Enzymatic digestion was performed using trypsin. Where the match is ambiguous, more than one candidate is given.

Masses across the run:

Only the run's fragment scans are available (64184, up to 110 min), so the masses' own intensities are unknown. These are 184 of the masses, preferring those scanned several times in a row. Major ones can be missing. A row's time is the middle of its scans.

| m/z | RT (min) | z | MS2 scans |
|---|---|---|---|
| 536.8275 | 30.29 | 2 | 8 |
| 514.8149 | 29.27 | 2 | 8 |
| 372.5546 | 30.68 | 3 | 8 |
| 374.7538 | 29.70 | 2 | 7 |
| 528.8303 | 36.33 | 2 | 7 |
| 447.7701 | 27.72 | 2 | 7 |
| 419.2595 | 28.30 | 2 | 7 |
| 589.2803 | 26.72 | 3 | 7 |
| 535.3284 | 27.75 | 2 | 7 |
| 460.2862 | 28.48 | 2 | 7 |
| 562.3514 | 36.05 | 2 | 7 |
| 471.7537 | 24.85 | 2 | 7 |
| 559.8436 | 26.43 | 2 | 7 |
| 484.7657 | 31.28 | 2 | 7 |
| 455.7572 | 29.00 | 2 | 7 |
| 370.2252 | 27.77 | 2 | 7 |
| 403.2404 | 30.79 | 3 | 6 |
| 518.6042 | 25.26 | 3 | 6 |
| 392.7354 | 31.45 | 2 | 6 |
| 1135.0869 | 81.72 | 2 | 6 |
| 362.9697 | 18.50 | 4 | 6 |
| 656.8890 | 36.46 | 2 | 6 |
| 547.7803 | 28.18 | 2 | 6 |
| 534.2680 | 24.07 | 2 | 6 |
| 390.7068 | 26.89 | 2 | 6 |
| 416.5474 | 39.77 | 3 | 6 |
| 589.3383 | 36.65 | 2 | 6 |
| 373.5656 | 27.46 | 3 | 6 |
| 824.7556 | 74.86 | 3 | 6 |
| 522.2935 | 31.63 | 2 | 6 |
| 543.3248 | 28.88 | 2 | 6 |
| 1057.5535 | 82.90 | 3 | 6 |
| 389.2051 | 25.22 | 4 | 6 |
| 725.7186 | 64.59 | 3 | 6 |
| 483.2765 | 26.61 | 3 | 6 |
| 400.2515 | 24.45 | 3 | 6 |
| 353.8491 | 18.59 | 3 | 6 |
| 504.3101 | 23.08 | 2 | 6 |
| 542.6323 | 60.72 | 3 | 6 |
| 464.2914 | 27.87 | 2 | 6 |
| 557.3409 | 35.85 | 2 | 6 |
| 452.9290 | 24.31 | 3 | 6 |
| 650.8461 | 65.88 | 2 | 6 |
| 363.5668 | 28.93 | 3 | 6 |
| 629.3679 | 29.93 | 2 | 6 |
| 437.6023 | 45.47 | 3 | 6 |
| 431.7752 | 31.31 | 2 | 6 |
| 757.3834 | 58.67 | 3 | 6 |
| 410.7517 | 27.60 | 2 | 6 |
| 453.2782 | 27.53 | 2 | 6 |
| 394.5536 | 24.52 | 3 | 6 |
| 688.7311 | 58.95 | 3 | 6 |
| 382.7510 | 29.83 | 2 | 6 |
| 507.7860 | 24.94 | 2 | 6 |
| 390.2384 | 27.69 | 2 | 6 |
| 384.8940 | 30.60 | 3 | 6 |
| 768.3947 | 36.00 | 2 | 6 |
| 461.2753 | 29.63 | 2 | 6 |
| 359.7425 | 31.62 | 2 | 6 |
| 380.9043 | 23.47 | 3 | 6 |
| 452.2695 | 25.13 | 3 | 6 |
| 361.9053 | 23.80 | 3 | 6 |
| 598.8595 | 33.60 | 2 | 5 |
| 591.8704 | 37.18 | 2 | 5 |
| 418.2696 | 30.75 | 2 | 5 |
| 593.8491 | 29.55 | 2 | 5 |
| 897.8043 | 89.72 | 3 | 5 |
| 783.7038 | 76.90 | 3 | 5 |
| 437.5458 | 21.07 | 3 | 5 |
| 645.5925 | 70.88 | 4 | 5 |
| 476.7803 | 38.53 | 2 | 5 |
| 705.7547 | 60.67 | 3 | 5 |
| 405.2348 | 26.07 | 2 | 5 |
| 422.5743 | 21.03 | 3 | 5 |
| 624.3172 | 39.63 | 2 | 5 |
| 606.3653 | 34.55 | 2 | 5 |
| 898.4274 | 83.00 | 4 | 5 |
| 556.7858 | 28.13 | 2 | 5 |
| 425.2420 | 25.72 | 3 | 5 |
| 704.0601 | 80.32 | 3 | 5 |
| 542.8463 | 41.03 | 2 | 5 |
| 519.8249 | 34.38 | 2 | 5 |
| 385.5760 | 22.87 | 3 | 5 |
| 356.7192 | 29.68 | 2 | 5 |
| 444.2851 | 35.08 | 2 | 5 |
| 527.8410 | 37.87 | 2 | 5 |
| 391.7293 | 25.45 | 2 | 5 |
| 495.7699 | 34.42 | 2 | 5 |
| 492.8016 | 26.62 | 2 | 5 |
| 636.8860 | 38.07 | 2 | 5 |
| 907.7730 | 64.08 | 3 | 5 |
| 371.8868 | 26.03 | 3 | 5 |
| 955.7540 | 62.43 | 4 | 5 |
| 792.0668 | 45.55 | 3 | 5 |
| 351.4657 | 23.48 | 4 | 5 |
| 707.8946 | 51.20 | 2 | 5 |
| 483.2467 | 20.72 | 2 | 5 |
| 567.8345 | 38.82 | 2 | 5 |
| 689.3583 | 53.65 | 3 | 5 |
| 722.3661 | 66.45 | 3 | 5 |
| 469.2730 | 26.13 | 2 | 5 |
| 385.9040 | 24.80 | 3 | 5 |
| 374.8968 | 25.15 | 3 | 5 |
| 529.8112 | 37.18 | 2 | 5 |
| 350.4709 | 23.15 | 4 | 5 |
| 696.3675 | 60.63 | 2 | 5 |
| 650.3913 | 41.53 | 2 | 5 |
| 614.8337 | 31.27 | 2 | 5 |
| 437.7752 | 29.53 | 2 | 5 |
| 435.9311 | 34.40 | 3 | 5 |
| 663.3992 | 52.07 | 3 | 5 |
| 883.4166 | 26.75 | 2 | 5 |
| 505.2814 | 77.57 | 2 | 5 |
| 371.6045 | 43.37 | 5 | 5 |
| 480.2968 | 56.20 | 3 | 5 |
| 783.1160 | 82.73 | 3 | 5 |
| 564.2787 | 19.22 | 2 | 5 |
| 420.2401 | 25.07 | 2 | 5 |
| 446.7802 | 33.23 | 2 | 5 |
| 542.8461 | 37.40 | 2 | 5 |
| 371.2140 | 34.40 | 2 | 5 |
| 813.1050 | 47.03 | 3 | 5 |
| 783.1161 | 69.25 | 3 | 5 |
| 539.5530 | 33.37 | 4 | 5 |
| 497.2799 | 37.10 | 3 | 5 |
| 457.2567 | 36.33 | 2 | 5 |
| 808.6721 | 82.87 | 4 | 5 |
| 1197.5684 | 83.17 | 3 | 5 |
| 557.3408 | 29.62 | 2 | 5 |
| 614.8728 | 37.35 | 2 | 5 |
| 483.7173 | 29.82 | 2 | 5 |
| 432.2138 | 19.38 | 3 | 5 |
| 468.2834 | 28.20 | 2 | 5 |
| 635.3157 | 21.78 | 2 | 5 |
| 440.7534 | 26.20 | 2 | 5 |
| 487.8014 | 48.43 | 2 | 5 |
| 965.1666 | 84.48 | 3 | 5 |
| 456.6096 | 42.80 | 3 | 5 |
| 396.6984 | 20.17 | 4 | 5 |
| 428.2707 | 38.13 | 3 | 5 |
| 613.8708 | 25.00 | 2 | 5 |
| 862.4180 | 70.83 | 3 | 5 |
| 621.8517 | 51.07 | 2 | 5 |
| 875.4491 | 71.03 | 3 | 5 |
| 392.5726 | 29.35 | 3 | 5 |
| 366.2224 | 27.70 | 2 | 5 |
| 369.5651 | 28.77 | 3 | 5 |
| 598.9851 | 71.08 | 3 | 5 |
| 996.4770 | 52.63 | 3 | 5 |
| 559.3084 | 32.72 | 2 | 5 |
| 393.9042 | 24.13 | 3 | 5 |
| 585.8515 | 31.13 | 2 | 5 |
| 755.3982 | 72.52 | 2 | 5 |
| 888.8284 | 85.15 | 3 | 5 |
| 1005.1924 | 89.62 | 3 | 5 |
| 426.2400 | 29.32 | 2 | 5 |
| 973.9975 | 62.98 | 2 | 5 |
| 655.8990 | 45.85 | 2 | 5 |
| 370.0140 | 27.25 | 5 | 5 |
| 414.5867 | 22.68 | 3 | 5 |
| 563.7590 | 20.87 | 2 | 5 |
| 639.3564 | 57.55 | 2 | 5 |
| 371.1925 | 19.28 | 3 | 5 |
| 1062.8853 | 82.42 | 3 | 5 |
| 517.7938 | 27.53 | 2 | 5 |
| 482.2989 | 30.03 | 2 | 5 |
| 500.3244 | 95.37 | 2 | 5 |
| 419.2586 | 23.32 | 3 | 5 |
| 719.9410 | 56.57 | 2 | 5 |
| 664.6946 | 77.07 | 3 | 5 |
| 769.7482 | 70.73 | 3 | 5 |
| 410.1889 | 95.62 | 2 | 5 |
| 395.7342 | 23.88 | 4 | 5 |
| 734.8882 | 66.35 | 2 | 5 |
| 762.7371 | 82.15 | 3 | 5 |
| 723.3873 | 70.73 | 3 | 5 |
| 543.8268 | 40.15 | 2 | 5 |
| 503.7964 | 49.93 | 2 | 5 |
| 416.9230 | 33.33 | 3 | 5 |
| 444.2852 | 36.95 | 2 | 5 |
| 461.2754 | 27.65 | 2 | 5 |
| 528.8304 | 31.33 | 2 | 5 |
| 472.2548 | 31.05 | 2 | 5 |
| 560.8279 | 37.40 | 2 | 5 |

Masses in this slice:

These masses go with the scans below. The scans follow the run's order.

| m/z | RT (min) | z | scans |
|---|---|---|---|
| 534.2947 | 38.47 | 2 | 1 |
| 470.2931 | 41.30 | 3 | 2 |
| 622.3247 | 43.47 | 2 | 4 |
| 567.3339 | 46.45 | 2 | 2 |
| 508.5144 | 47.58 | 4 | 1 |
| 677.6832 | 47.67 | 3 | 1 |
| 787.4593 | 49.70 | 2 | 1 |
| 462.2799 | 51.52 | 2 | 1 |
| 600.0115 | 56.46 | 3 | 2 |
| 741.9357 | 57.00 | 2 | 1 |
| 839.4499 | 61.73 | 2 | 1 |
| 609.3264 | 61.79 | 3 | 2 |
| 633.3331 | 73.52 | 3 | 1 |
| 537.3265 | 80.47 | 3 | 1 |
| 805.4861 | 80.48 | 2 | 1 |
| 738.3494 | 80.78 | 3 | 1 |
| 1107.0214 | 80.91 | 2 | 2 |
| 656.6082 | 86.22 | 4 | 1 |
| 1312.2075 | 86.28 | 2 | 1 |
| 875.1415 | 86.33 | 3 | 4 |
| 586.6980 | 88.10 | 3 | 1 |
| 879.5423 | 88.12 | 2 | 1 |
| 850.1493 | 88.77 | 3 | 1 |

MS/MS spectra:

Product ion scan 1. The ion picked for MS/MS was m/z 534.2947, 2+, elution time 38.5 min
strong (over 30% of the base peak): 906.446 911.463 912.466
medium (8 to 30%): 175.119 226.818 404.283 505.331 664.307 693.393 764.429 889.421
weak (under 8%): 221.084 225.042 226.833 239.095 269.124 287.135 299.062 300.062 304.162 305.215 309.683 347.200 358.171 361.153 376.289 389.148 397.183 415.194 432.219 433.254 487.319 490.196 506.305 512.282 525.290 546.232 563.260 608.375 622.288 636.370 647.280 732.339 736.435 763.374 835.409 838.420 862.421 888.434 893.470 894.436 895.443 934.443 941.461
ID: [+304.2071]-VTMGAER - 99%
Matched peaks:
- y1, 175.119
- b4, 693.393
- b5, 764.429
- b1, 404.283
- y6, 664.307
- b2, 505.331
- b6, 893.470
- y2-NH3, 287.135
- y5, 563.260
- b3, 636.370
- a1, 376.289
- y4-NH3, 415.194
- y4, 432.219
- y6-NH3, 647.280
- precursor-H2O^2, 525.290
- y3-NH3, 358.171
- a5, 736.435
- whole tag, 305.215
- y5-NH3, 546.232
- b2-H2O, 487.319
- y2, 304.162
- int(TMGA), 361.153
- int(MGAE), 389.148
- a3, 608.375

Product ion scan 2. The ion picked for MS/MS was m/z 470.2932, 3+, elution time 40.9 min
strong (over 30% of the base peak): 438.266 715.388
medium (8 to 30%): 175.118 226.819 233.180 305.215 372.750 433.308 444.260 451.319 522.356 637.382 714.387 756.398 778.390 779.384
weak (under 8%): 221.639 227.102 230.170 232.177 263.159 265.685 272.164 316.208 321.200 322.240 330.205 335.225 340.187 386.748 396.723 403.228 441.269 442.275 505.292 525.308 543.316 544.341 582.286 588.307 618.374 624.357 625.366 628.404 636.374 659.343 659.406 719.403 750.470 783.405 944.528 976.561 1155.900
ID: [+304.2071]-KPELDAK[+304.2071] - 65%; else K[+304.2071]PELDAK[+304.2071] - 25%
These differ only in where the modification sits.
Matched peaks for the first candidate:
- y2, 522.356
- y3, 637.382
- y1, 451.319
- b1, 433.308
- whole tag, 305.215
- b5^2, 444.260
- b3-H2O^2, 321.200
- y6, 976.561
- b3^2, 330.205
- b4^2, 386.748
- y4, 750.470
- b2^2, 265.685
- int(PEL), 340.187
- b3, 659.406

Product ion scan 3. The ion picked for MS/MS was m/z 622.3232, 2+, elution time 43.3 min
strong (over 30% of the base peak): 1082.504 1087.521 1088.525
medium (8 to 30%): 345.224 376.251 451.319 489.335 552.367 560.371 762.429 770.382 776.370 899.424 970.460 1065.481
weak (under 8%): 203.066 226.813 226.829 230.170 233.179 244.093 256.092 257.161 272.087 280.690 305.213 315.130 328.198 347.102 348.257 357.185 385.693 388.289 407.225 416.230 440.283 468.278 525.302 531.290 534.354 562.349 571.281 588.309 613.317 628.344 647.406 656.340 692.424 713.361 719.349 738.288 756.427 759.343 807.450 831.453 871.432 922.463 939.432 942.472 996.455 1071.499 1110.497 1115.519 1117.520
ID: [+304.2071]-YGMGGEAVR - 99%
Matched peaks:
- b6, 899.424
- y3, 345.224
- b7, 970.460
- y8, 776.370
- b5, 770.382
- b3, 656.340
- b1, 468.278
- whole tag, 305.213
- y2-NH3, 257.161
- y6, 588.309
- a1, 440.283
- b2, 525.302
- a6, 871.432
- y8-NH3, 759.343
- int(GGE), 244.093
- y3-NH3, 328.198
- b4, 713.361
- y7, 719.349
- y6-NH3, 571.281
- a7, 942.472
- precursor-H2O^2, 613.317
- a3, 628.344
- int(GGEA), 315.130
- y5, 531.290

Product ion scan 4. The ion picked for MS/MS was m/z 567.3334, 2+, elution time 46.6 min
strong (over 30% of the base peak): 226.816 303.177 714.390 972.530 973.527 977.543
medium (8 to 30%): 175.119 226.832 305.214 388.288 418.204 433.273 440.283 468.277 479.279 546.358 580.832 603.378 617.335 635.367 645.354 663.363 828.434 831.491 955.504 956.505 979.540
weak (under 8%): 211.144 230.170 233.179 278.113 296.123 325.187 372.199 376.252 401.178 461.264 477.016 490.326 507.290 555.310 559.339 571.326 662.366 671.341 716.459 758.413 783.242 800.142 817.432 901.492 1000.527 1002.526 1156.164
ID: [+304.2071]-AGIGIN[+0.9840]AGR - 99%
Matched peaks:
- y3, 303.177
- whole tag, 305.214
- y1, 175.119
- y4, 418.204
- b6, 831.491
- b4, 603.378
- b2, 433.273
- b3, 546.358
- y4-NH3, 401.178
- y8, 758.413
- b1, 376.252
- b5, 716.459

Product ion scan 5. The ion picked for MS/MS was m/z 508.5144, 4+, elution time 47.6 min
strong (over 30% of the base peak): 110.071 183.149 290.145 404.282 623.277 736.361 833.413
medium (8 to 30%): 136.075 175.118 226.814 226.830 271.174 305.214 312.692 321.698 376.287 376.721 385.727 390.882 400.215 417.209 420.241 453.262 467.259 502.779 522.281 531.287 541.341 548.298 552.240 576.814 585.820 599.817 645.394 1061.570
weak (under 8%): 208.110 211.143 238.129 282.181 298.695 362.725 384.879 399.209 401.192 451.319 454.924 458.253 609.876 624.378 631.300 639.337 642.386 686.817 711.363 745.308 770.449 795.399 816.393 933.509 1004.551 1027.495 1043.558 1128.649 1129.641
ID: [+304.2071]-VHTQYAGHPIAFDDR - 99%
Matched peaks:
- y5, 623.277
- Imm-H, 110.071
- y2, 290.145
- y7, 833.413
- b1, 404.282
- int(PI-CO), 183.149
- y6, 736.361
- b4^2, 385.727
- y1, 175.118
- b7^2, 531.287
- b4-H2O^2, 376.721
- b5^2, 467.259
- b2, 541.341
- b7, 1061.570
- b8^2, 599.817
- b6^2, 502.779
- b2^2, 271.174
- a1, 376.287
- y7^2, 417.209
- b3-H2O^2, 312.692
- Imm-Y, 136.075
- b3^2, 321.698
- y4, 552.240
- b7-H2O^2, 522.281
- whole tag, 305.214
- b8^3, 400.215
- b5-H2O^2, 458.253
- int(PI), 211.143
- b5, 933.509
- int(PIA), 282.181
- b3, 642.386
- b7-H2O, 1043.558
- b4, 770.449
- y11^2, 631.300
- b3-H2O, 624.378
- b9-H2O^2, 639.337
- y12-NH3^2, 686.817
- y9, 1027.495
- b6, 1004.551
- y7-NH3, 816.393

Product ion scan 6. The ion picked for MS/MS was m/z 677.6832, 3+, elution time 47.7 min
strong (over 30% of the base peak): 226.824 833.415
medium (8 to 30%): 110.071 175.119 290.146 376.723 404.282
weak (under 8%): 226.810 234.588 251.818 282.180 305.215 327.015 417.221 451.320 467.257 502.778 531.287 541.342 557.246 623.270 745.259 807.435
The same neutral mass as scan 5, in a different charge state and at about the same time. Recurring here: that scan's b2, b5^2, b6^2, b7^2, y1, y2, y5 and y7.
ID: [+304.2071]-VHTQYAGHPIAFDDR - 99%
Matched peaks:
- y7, 833.415
- y2, 290.146
- b4-H2O^2, 376.723
- Imm-H, 110.071
- y1, 175.119
- b1, 404.282
- b2, 541.342
- b6^2, 502.778
- y5, 623.270
- whole tag, 305.215
- b7^2, 531.287
- b5^2, 467.257
- int(PIA), 282.180

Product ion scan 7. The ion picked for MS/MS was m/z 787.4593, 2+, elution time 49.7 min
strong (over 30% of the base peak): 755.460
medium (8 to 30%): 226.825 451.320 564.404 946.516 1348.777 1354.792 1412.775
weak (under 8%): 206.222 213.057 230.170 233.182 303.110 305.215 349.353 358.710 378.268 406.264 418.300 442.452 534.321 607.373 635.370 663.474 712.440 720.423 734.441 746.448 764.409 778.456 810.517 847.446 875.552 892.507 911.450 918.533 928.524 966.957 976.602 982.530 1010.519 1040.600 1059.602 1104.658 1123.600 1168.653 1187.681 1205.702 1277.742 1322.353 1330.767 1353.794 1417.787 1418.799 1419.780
ID: [+304.2071]-TQTEM[+15.9949]VLK[+304.2071] - 99%
Matched peaks:
- precursor-CH4SO^2, 755.460
- y1, 451.320
- y2, 564.404
- b6-CH4SO, 946.516
- b4, 764.409
- b7-CH4SO, 1059.602
- b1, 406.264
- b2, 534.321
- b5-CH4SO, 847.446
- b6, 1010.519
- whole tag, 305.215
- b3, 635.370
- y3, 663.474
- precursor-H2O^2, 778.456
- b5, 911.450
- b7, 1123.600
- y6-CH4SO, 976.602
- y5-CH4SO, 875.552
- a3, 607.373
- a1, 378.268
- y7-CH4SO, 1104.658
- y6, 1040.600
- y4, 810.517
- y7, 1168.653

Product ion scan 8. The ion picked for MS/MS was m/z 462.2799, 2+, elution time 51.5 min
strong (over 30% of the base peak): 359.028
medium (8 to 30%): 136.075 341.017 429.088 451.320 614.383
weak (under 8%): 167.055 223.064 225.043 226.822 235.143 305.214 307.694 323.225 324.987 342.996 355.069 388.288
ID: no reliable match

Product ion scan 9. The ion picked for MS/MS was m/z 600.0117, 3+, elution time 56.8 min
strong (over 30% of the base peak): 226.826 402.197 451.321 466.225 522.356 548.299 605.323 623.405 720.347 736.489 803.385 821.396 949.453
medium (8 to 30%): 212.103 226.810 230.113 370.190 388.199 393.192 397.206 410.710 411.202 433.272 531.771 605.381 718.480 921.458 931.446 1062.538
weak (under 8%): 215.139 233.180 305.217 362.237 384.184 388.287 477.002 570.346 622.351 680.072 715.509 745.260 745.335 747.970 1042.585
ID: [+304.2071]-GADGN[+0.9840]TQILTAK[+304.2071] - 99%
Matched peaks:
- y3, 623.405
- b7, 949.453
- b5, 720.347
- y2, 522.356
- y1, 451.321
- y4, 736.489
- b4, 605.323
- b6, 821.396
- b3, 548.299
- b6-H2O, 803.385
- b2, 433.272
- b7-H2O, 931.446
- b8, 1062.538
- a7, 921.458
- y4-H2O, 718.480
- int(TQ), 230.113
- int(TQ-H2O), 212.103
- b1, 362.237
- whole tag, 305.217
- int(LT), 215.139

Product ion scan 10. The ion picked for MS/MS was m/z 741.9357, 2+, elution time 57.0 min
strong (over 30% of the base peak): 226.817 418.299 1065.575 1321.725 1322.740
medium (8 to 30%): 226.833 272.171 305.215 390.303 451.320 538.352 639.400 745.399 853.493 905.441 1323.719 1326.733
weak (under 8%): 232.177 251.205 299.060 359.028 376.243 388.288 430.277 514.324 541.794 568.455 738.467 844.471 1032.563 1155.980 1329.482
ID: [+304.2071]-LPDDVTSK[+304.2071] - 99%
Matched peaks:
- b1, 418.299
- y7, 1065.575
- a1, 390.303
- whole tag, 305.215
- y3, 639.400
- y2, 538.352
- y1, 451.320
- b4, 745.399
- y5, 853.493
- y4, 738.467
- b7, 1032.563
- b5, 844.471

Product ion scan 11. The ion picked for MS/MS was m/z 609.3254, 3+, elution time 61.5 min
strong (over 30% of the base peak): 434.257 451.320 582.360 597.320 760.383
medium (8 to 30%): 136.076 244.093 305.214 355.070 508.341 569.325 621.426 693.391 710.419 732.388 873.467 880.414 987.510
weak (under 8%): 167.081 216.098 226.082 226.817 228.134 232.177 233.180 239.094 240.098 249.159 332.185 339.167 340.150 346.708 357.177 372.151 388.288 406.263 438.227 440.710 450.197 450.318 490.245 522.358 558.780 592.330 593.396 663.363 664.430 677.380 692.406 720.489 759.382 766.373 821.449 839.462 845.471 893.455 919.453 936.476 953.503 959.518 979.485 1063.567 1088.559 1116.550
ID: [+304.2071]-EYYLNEQMK[+304.2071] - 99%
Matched peaks:
- b3, 760.383
- y1, 451.320
- b2, 597.320
- y2, 582.360
- b1, 434.257
- b4, 873.467
- a3, 732.388
- Imm-Y, 136.076
- y3, 710.419
- b5, 987.510
- y3-NH3, 693.391
- int(NE), 244.093
- whole tag, 305.214
- a2, 569.325
- int(LN), 228.134
- int(NE-H2O), 226.082
- a4, 845.471
- b6, 1116.550
- int(NE-CO), 216.098
- y4, 839.462
- y3-H2O, 692.406
- y5, 953.503
- int(LNE), 357.177
- int(NEQ), 372.151
- y4-H2O, 821.449
- a1, 406.263
- a5, 959.518
- int(LNE-H2O), 339.167
- y5-NH3, 936.476
- a6, 1088.559
Looks chimeric with: [+304.2071]-DVSATDLGVAAAK[+304.2071] (3+), giving y2 522.358, y3 593.396, y4 664.430, b4 677.380, b6 893.455

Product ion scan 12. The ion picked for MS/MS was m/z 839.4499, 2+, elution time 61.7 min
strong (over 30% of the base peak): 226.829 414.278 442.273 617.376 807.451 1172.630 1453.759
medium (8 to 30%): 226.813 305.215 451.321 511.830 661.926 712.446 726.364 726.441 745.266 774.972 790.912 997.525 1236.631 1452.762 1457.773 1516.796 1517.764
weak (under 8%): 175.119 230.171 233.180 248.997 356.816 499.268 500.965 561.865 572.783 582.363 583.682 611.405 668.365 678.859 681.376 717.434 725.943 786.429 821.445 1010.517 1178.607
ID: [+304.2071]-HPELTDM[+15.9949]VIFR - 99%
Matched peaks:
- precursor-CH4SO^2, 807.451
- y10-CH4SO, 1172.630
- b1, 442.273
- a1, 414.278
- y5-CH4SO, 617.376
- y10, 1236.631
- whole tag, 305.215
- b6, 997.525
- b6^2, 499.268
- b3, 668.365
- y1, 175.119
- y5, 681.376
- b7^2, 572.783
- y8, 1010.517
- b9^2, 678.859

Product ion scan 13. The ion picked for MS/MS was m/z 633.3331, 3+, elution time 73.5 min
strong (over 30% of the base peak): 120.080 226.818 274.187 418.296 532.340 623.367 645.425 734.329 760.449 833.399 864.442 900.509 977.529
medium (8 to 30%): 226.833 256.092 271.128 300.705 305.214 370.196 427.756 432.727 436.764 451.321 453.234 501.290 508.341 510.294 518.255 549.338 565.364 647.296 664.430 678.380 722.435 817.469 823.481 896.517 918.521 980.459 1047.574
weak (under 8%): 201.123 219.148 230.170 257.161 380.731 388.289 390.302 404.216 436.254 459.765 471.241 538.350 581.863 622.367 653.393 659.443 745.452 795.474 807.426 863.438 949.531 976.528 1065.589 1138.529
ID: [+304.2071]-INLN[+0.9840]GTFVSEEDVR - 99%
Matched peaks:
- y6, 734.329
- b2, 532.340
- y2, 274.187
- y7, 833.399
- Imm-F, 120.080
- b6-H2O, 900.509
- b1, 418.296
- b4, 760.449
- b3, 645.425
- b5, 817.469
- b6, 918.521
- y8, 980.459
- y5, 647.296
- y4, 518.255
- whole tag, 305.214
- b7-H2O, 1047.574
- b7, 1065.589
- a1, 390.302
- y2-NH3, 257.161
- y10, 1138.529

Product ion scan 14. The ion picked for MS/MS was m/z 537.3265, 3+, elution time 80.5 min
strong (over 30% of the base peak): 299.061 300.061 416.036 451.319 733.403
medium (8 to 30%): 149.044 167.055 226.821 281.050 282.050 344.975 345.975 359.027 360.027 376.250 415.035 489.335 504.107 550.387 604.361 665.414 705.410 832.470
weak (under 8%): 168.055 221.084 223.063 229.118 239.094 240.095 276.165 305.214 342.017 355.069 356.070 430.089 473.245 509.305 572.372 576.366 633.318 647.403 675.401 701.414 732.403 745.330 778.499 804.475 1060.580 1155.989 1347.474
ID: [+304.2071]-ALDEVLDVK[+304.2071] - 99%
Matched peaks:
- b4, 733.403
- y1, 451.319
- b5, 832.470
- b3, 604.361
- y3, 665.414
- y2, 550.387
- b1, 376.250
- a4, 705.410
- b2, 489.335
- y4, 778.499
- a3, 576.366
- whole tag, 305.214
- b7, 1060.580
- a5, 804.475
- y3-H2O, 647.403

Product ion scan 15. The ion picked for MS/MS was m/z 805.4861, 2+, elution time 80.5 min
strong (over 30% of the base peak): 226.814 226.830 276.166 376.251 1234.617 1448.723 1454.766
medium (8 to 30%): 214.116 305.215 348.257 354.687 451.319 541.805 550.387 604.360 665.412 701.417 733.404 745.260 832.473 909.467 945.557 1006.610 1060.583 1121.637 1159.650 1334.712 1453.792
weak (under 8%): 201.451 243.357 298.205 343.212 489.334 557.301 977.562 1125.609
Same neutral mass as scan 14, in a different charge state and at about the same time. Shared peaks include scan 14's b2, b3, b4, b5, b7, y1, y2 and y3.
ID: [+304.2071]-ALDEVLDVK[+304.2071] - 99%
Matched peaks:
- b1, 376.251
- y2, 550.387
- b7, 1060.583
- b5, 832.473
- a1, 348.257
- y1, 451.319
- b3, 604.360
- b4, 733.404
- b6, 945.557
- b8, 1159.650
- y6, 1006.610
- whole tag, 305.215
- y3, 665.412
- y7, 1121.637
- b2, 489.334

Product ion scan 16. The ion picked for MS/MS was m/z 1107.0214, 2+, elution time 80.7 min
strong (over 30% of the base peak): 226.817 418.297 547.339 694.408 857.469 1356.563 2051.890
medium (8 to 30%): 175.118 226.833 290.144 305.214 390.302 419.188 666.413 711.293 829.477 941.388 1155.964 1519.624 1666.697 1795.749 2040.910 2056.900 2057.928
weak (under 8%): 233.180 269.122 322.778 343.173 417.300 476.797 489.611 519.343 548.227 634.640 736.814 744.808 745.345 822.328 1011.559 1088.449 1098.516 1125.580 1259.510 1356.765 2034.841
ID: [+304.2071]-IEFYPGNFTEYEEDR - 99%
Matched peaks:
- y11, 1356.563
- b4, 857.469
- b3, 694.408
- b2, 547.339
- b1, 418.297
- y1, 175.118
- a1, 390.302
- y14, 1795.749
- y13, 1666.697
- y5, 711.293
- a3, 666.413
- a4, 829.477
- y2, 290.144
- whole tag, 305.214
- y12, 1519.624
- y3, 419.188
- y7, 941.388
- y8, 1088.449
- y10, 1259.510
- b7, 1125.580
- y4, 548.227
- y6-H2O, 822.328
- int(PGN), 269.122
- a2, 519.343

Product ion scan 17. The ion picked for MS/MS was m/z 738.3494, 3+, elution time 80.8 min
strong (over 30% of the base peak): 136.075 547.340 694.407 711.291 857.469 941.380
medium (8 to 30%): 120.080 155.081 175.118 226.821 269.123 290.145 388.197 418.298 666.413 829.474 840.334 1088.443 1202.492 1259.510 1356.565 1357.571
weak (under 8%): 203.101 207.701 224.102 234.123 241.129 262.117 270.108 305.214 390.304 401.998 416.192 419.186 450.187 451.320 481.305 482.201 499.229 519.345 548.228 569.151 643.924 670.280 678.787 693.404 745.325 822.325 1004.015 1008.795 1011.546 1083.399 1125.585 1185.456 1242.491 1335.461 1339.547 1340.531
Same neutral mass as scan 16, in a different charge state and at about the same time. Recurring here: that scan's y2, y3, y4, y5, y7, y8, y10 and y11.
ID: [+304.2071]-IEFYPGNFTEYEEDR - 99%
Matched peaks:
- b3, 694.407
- b2, 547.340
- b4, 857.469
- Imm-Y, 136.075
- y5, 711.291
- y7, 941.380
- a4, 829.474
- b1, 418.298
- y6, 840.334
- int(PGN), 269.123
- a3, 666.413
- Imm-F, 120.080
- y11 iso1, 1357.571
- y8, 1088.443
- y11, 1356.565
- y1, 175.118
- y10, 1259.510
- y2, 290.145
- int(PG), 155.081
- y9, 1202.492
- y11-NH3^2, 670.280
- y3, 419.186
- whole tag, 305.214
- y4, 548.228
- a2, 519.345
- a1, 390.304
- y11-NH3, 1339.547
- y11^2, 678.787
- y9-NH3, 1185.456
- y6-H2O, 822.325
- y10-NH3, 1242.491
- int(PGNF), 416.192
- b7, 1125.585
- int(NF), 262.117
- b6, 1011.546
- int(NF-CO), 234.123

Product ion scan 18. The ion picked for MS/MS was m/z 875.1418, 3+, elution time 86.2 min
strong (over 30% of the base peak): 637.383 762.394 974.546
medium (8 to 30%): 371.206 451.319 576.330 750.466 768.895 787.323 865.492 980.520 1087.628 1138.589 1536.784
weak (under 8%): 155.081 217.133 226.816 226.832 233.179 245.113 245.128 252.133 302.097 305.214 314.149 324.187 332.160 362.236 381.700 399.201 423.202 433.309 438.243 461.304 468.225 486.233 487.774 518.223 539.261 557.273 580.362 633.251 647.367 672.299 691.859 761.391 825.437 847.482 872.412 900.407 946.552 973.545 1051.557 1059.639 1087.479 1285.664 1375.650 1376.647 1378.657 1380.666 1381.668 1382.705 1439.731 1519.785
ID: [+304.2071]-GVDADIVLPGPFSADDIGEK[+304.2071] - 99%
Matched peaks:
- b5, 762.394
- b7, 974.546
- y3, 637.383
- b8, 1087.628
- y12^2, 768.895
- y1, 451.319
- y4, 750.466
- b3, 576.330
- y12, 1536.784
- y6, 980.520
- y5, 865.492
- y8, 1138.589
- y2, 580.362
- y7, 1051.557
- b4, 647.367
- b2, 461.304
- y10^2, 691.859
- int(PGPF), 399.201
- y5-H2O, 847.482
- y10, 1382.705
- int(PF-CO), 217.133
- int(PG), 155.081
- y13^2, 825.437
- int(PFSADD), 633.251
- int(PGPFS), 486.233
- a7, 946.552
- y11, 1439.731
- int(PFSAD), 518.223
- int(DAD), 302.097
- y9, 1285.664
- int(PGPFSA), 557.273
- int(PFS), 332.160
- int(PF), 245.128
- int(PGP), 252.133
- b1, 362.236
- int(PFS-H2O), 314.149
- a8, 1059.639
- whole tag, 305.214
- a2, 433.309

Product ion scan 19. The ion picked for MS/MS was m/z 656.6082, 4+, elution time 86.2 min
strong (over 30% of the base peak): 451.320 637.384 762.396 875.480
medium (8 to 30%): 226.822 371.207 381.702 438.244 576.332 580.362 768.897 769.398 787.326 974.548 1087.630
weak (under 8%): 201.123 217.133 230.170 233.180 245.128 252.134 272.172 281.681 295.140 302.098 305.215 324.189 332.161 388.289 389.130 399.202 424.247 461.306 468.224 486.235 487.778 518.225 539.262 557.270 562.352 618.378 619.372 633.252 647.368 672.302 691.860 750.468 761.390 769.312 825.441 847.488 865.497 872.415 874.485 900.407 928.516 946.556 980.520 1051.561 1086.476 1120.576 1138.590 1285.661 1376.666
The same neutral mass as scan 18, at another charge and at about the same time. Shared peaks include that scan's y5, y6, y7, y8, y9, y10^2, y12^2 and y13^2.
ID: [+304.2071]-GVDADIVLPGPFSADDIGEK[+304.2071] - 99%
Matched peaks:
- b5, 762.396
- y3, 637.384
- b6, 875.480
- y1, 451.320
- b7, 974.548
- b3, 576.332
- y2, 580.362
- y12^2 iso1, 769.398
- y12^2, 768.897
- b8, 1087.630
- y4, 750.468
- int(PGPF), 399.202
- b2, 461.306
- b4, 647.368
- y6, 980.520
- int(PF-CO), 217.133
- int(PFSADD), 633.252
- y8, 1138.590
- y5, 865.497
- y7, 1051.561
- y5-H2O, 847.488
- y3-H2O, 619.372
- int(DAD), 302.098
- y2-H2O^2, 281.681
- int(SADD), 389.130
- int(PFSAD), 518.225
- y10^2, 691.860
- int(PGPFS), 486.235
- whole tag, 305.215
- y2-H2O, 562.352
- a7, 946.556
- int(PFS), 332.161
- int(PGP), 252.134
- int(PGPFSA), 557.270
- int(PF), 245.128
- y5-H2O^2, 424.247
- y9, 1285.661
- y8-H2O, 1120.576
- y13^2, 825.441

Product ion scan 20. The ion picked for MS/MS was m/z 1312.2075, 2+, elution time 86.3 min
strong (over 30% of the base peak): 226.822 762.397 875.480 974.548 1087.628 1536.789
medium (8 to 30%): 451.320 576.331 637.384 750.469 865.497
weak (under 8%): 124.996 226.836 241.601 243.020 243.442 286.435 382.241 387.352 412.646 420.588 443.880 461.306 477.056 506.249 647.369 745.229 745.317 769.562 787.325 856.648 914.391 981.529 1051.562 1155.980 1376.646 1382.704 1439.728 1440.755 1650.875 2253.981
Same neutral mass as scan 18, at another charge and at about the same time. The peaks in common include that scan's y1, y3, y4, y5, y7, y10, y11 and y12.
ID: [+304.2071]-GVDADIVLPGPFSADDIGEK[+304.2071] - 99%
Matched peaks:
- b7, 974.548
- b5, 762.397
- b8, 1087.628
- y12, 1536.789
- b6, 875.480
- b3, 576.331
- y3, 637.384
- y4, 750.469
- y5, 865.497
- y1, 451.320
- b2, 461.306
- y11, 1439.728
- y7, 1051.562
- b4, 647.369
- y10, 1382.704

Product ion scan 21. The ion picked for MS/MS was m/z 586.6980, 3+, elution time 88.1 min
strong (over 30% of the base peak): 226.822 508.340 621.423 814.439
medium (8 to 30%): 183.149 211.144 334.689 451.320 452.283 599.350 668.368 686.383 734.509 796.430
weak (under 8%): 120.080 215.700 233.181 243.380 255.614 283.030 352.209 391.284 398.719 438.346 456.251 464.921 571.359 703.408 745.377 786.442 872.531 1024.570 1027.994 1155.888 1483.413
ID: [+304.2071]-FFSQPLLLGK[+304.2071] - 99%
Matched peaks:
- y2, 508.340
- b4, 814.439
- y3, 621.423
- b1, 452.283
- b2, 599.350
- b3, 686.383
- b3-H2O, 668.368
- y4, 734.509
- int(PL-CO), 183.149
- int(PL), 211.144
- b4-H2O, 796.430
- y1, 451.320
- b6, 1024.570
- a4, 786.442
- Imm-F, 120.080
- a2, 571.359

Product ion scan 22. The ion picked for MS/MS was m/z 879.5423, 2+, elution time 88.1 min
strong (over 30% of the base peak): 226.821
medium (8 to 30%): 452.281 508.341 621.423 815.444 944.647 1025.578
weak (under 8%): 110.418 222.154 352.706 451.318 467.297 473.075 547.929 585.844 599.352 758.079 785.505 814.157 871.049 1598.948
Same neutral mass as scan 21, at another charge and at about the same time. Recurring here: scan 21's b1, b2, y1, y2 and y3.
ID: [+304.2071]-FFSQPLLLGK[+304.2071] - 99%
Matched peaks:
- y3, 621.423
- y6, 944.647
- y2, 508.341
- b1, 452.281
- b2, 599.352
- y1, 451.318

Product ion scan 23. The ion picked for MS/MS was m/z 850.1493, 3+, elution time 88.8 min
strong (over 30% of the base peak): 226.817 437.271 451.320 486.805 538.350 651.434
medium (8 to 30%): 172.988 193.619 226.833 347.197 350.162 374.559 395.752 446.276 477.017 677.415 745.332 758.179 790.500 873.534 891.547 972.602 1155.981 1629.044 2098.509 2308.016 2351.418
ID: [+304.2071]-TASLITVFSVSEDGSVLSK[+304.2071] - 90%
Matched peaks:
- y3, 651.434
- y2, 538.350
- y1, 451.320
- b4, 677.415
- b5, 790.500
- b6-H2O, 873.534
- b6, 891.547
- b7-H2O, 972.602

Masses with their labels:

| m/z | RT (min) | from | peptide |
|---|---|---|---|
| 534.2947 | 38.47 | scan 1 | [+304.2071]-VTMGAER |
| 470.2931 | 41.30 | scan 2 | [+304.2071]-KPELDAK[+304.2071] (site uncertain) |
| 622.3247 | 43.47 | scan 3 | [+304.2071]-YGMGGEAVR |
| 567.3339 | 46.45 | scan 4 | [+304.2071]-AGIGIN[+0.9840]AGR |
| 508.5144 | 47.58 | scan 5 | [+304.2071]-VHTQYAGHPIAFDDR |
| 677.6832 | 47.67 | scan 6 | [+304.2071]-VHTQYAGHPIAFDDR |
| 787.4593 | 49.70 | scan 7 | [+304.2071]-TQTEM[+15.9949]VLK[+304.2071] |
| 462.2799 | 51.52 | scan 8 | unlabelled |
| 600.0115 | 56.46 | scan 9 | [+304.2071]-GADGN[+0.9840]TQILTAK[+304.2071] |
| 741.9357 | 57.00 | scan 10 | [+304.2071]-LPDDVTSK[+304.2071] |
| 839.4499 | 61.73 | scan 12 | [+304.2071]-HPELTDM[+15.9949]VIFR |
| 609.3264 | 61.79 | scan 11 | [+304.2071]-EYYLNEQMK[+304.2071] |
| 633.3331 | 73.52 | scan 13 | [+304.2071]-INLN[+0.9840]GTFVSEEDVR |
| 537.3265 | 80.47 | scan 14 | [+304.2071]-ALDEVLDVK[+304.2071] |
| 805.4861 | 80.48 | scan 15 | [+304.2071]-ALDEVLDVK[+304.2071] |
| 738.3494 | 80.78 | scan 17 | [+304.2071]-IEFYPGNFTEYEEDR |
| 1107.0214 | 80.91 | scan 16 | [+304.2071]-IEFYPGNFTEYEEDR |
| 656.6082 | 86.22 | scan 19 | [+304.2071]-GVDADIVLPGPFSADDIGEK[+304.2071] |
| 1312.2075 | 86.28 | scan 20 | [+304.2071]-GVDADIVLPGPFSADDIGEK[+304.2071] |
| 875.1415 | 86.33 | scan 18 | [+304.2071]-GVDADIVLPGPFSADDIGEK[+304.2071] |
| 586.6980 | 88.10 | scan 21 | [+304.2071]-FFSQPLLLGK[+304.2071] |
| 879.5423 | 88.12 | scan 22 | [+304.2071]-FFSQPLLLGK[+304.2071] |
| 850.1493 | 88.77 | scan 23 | [+304.2071]-TASLITVFSVSEDGSVLSK[+304.2071] |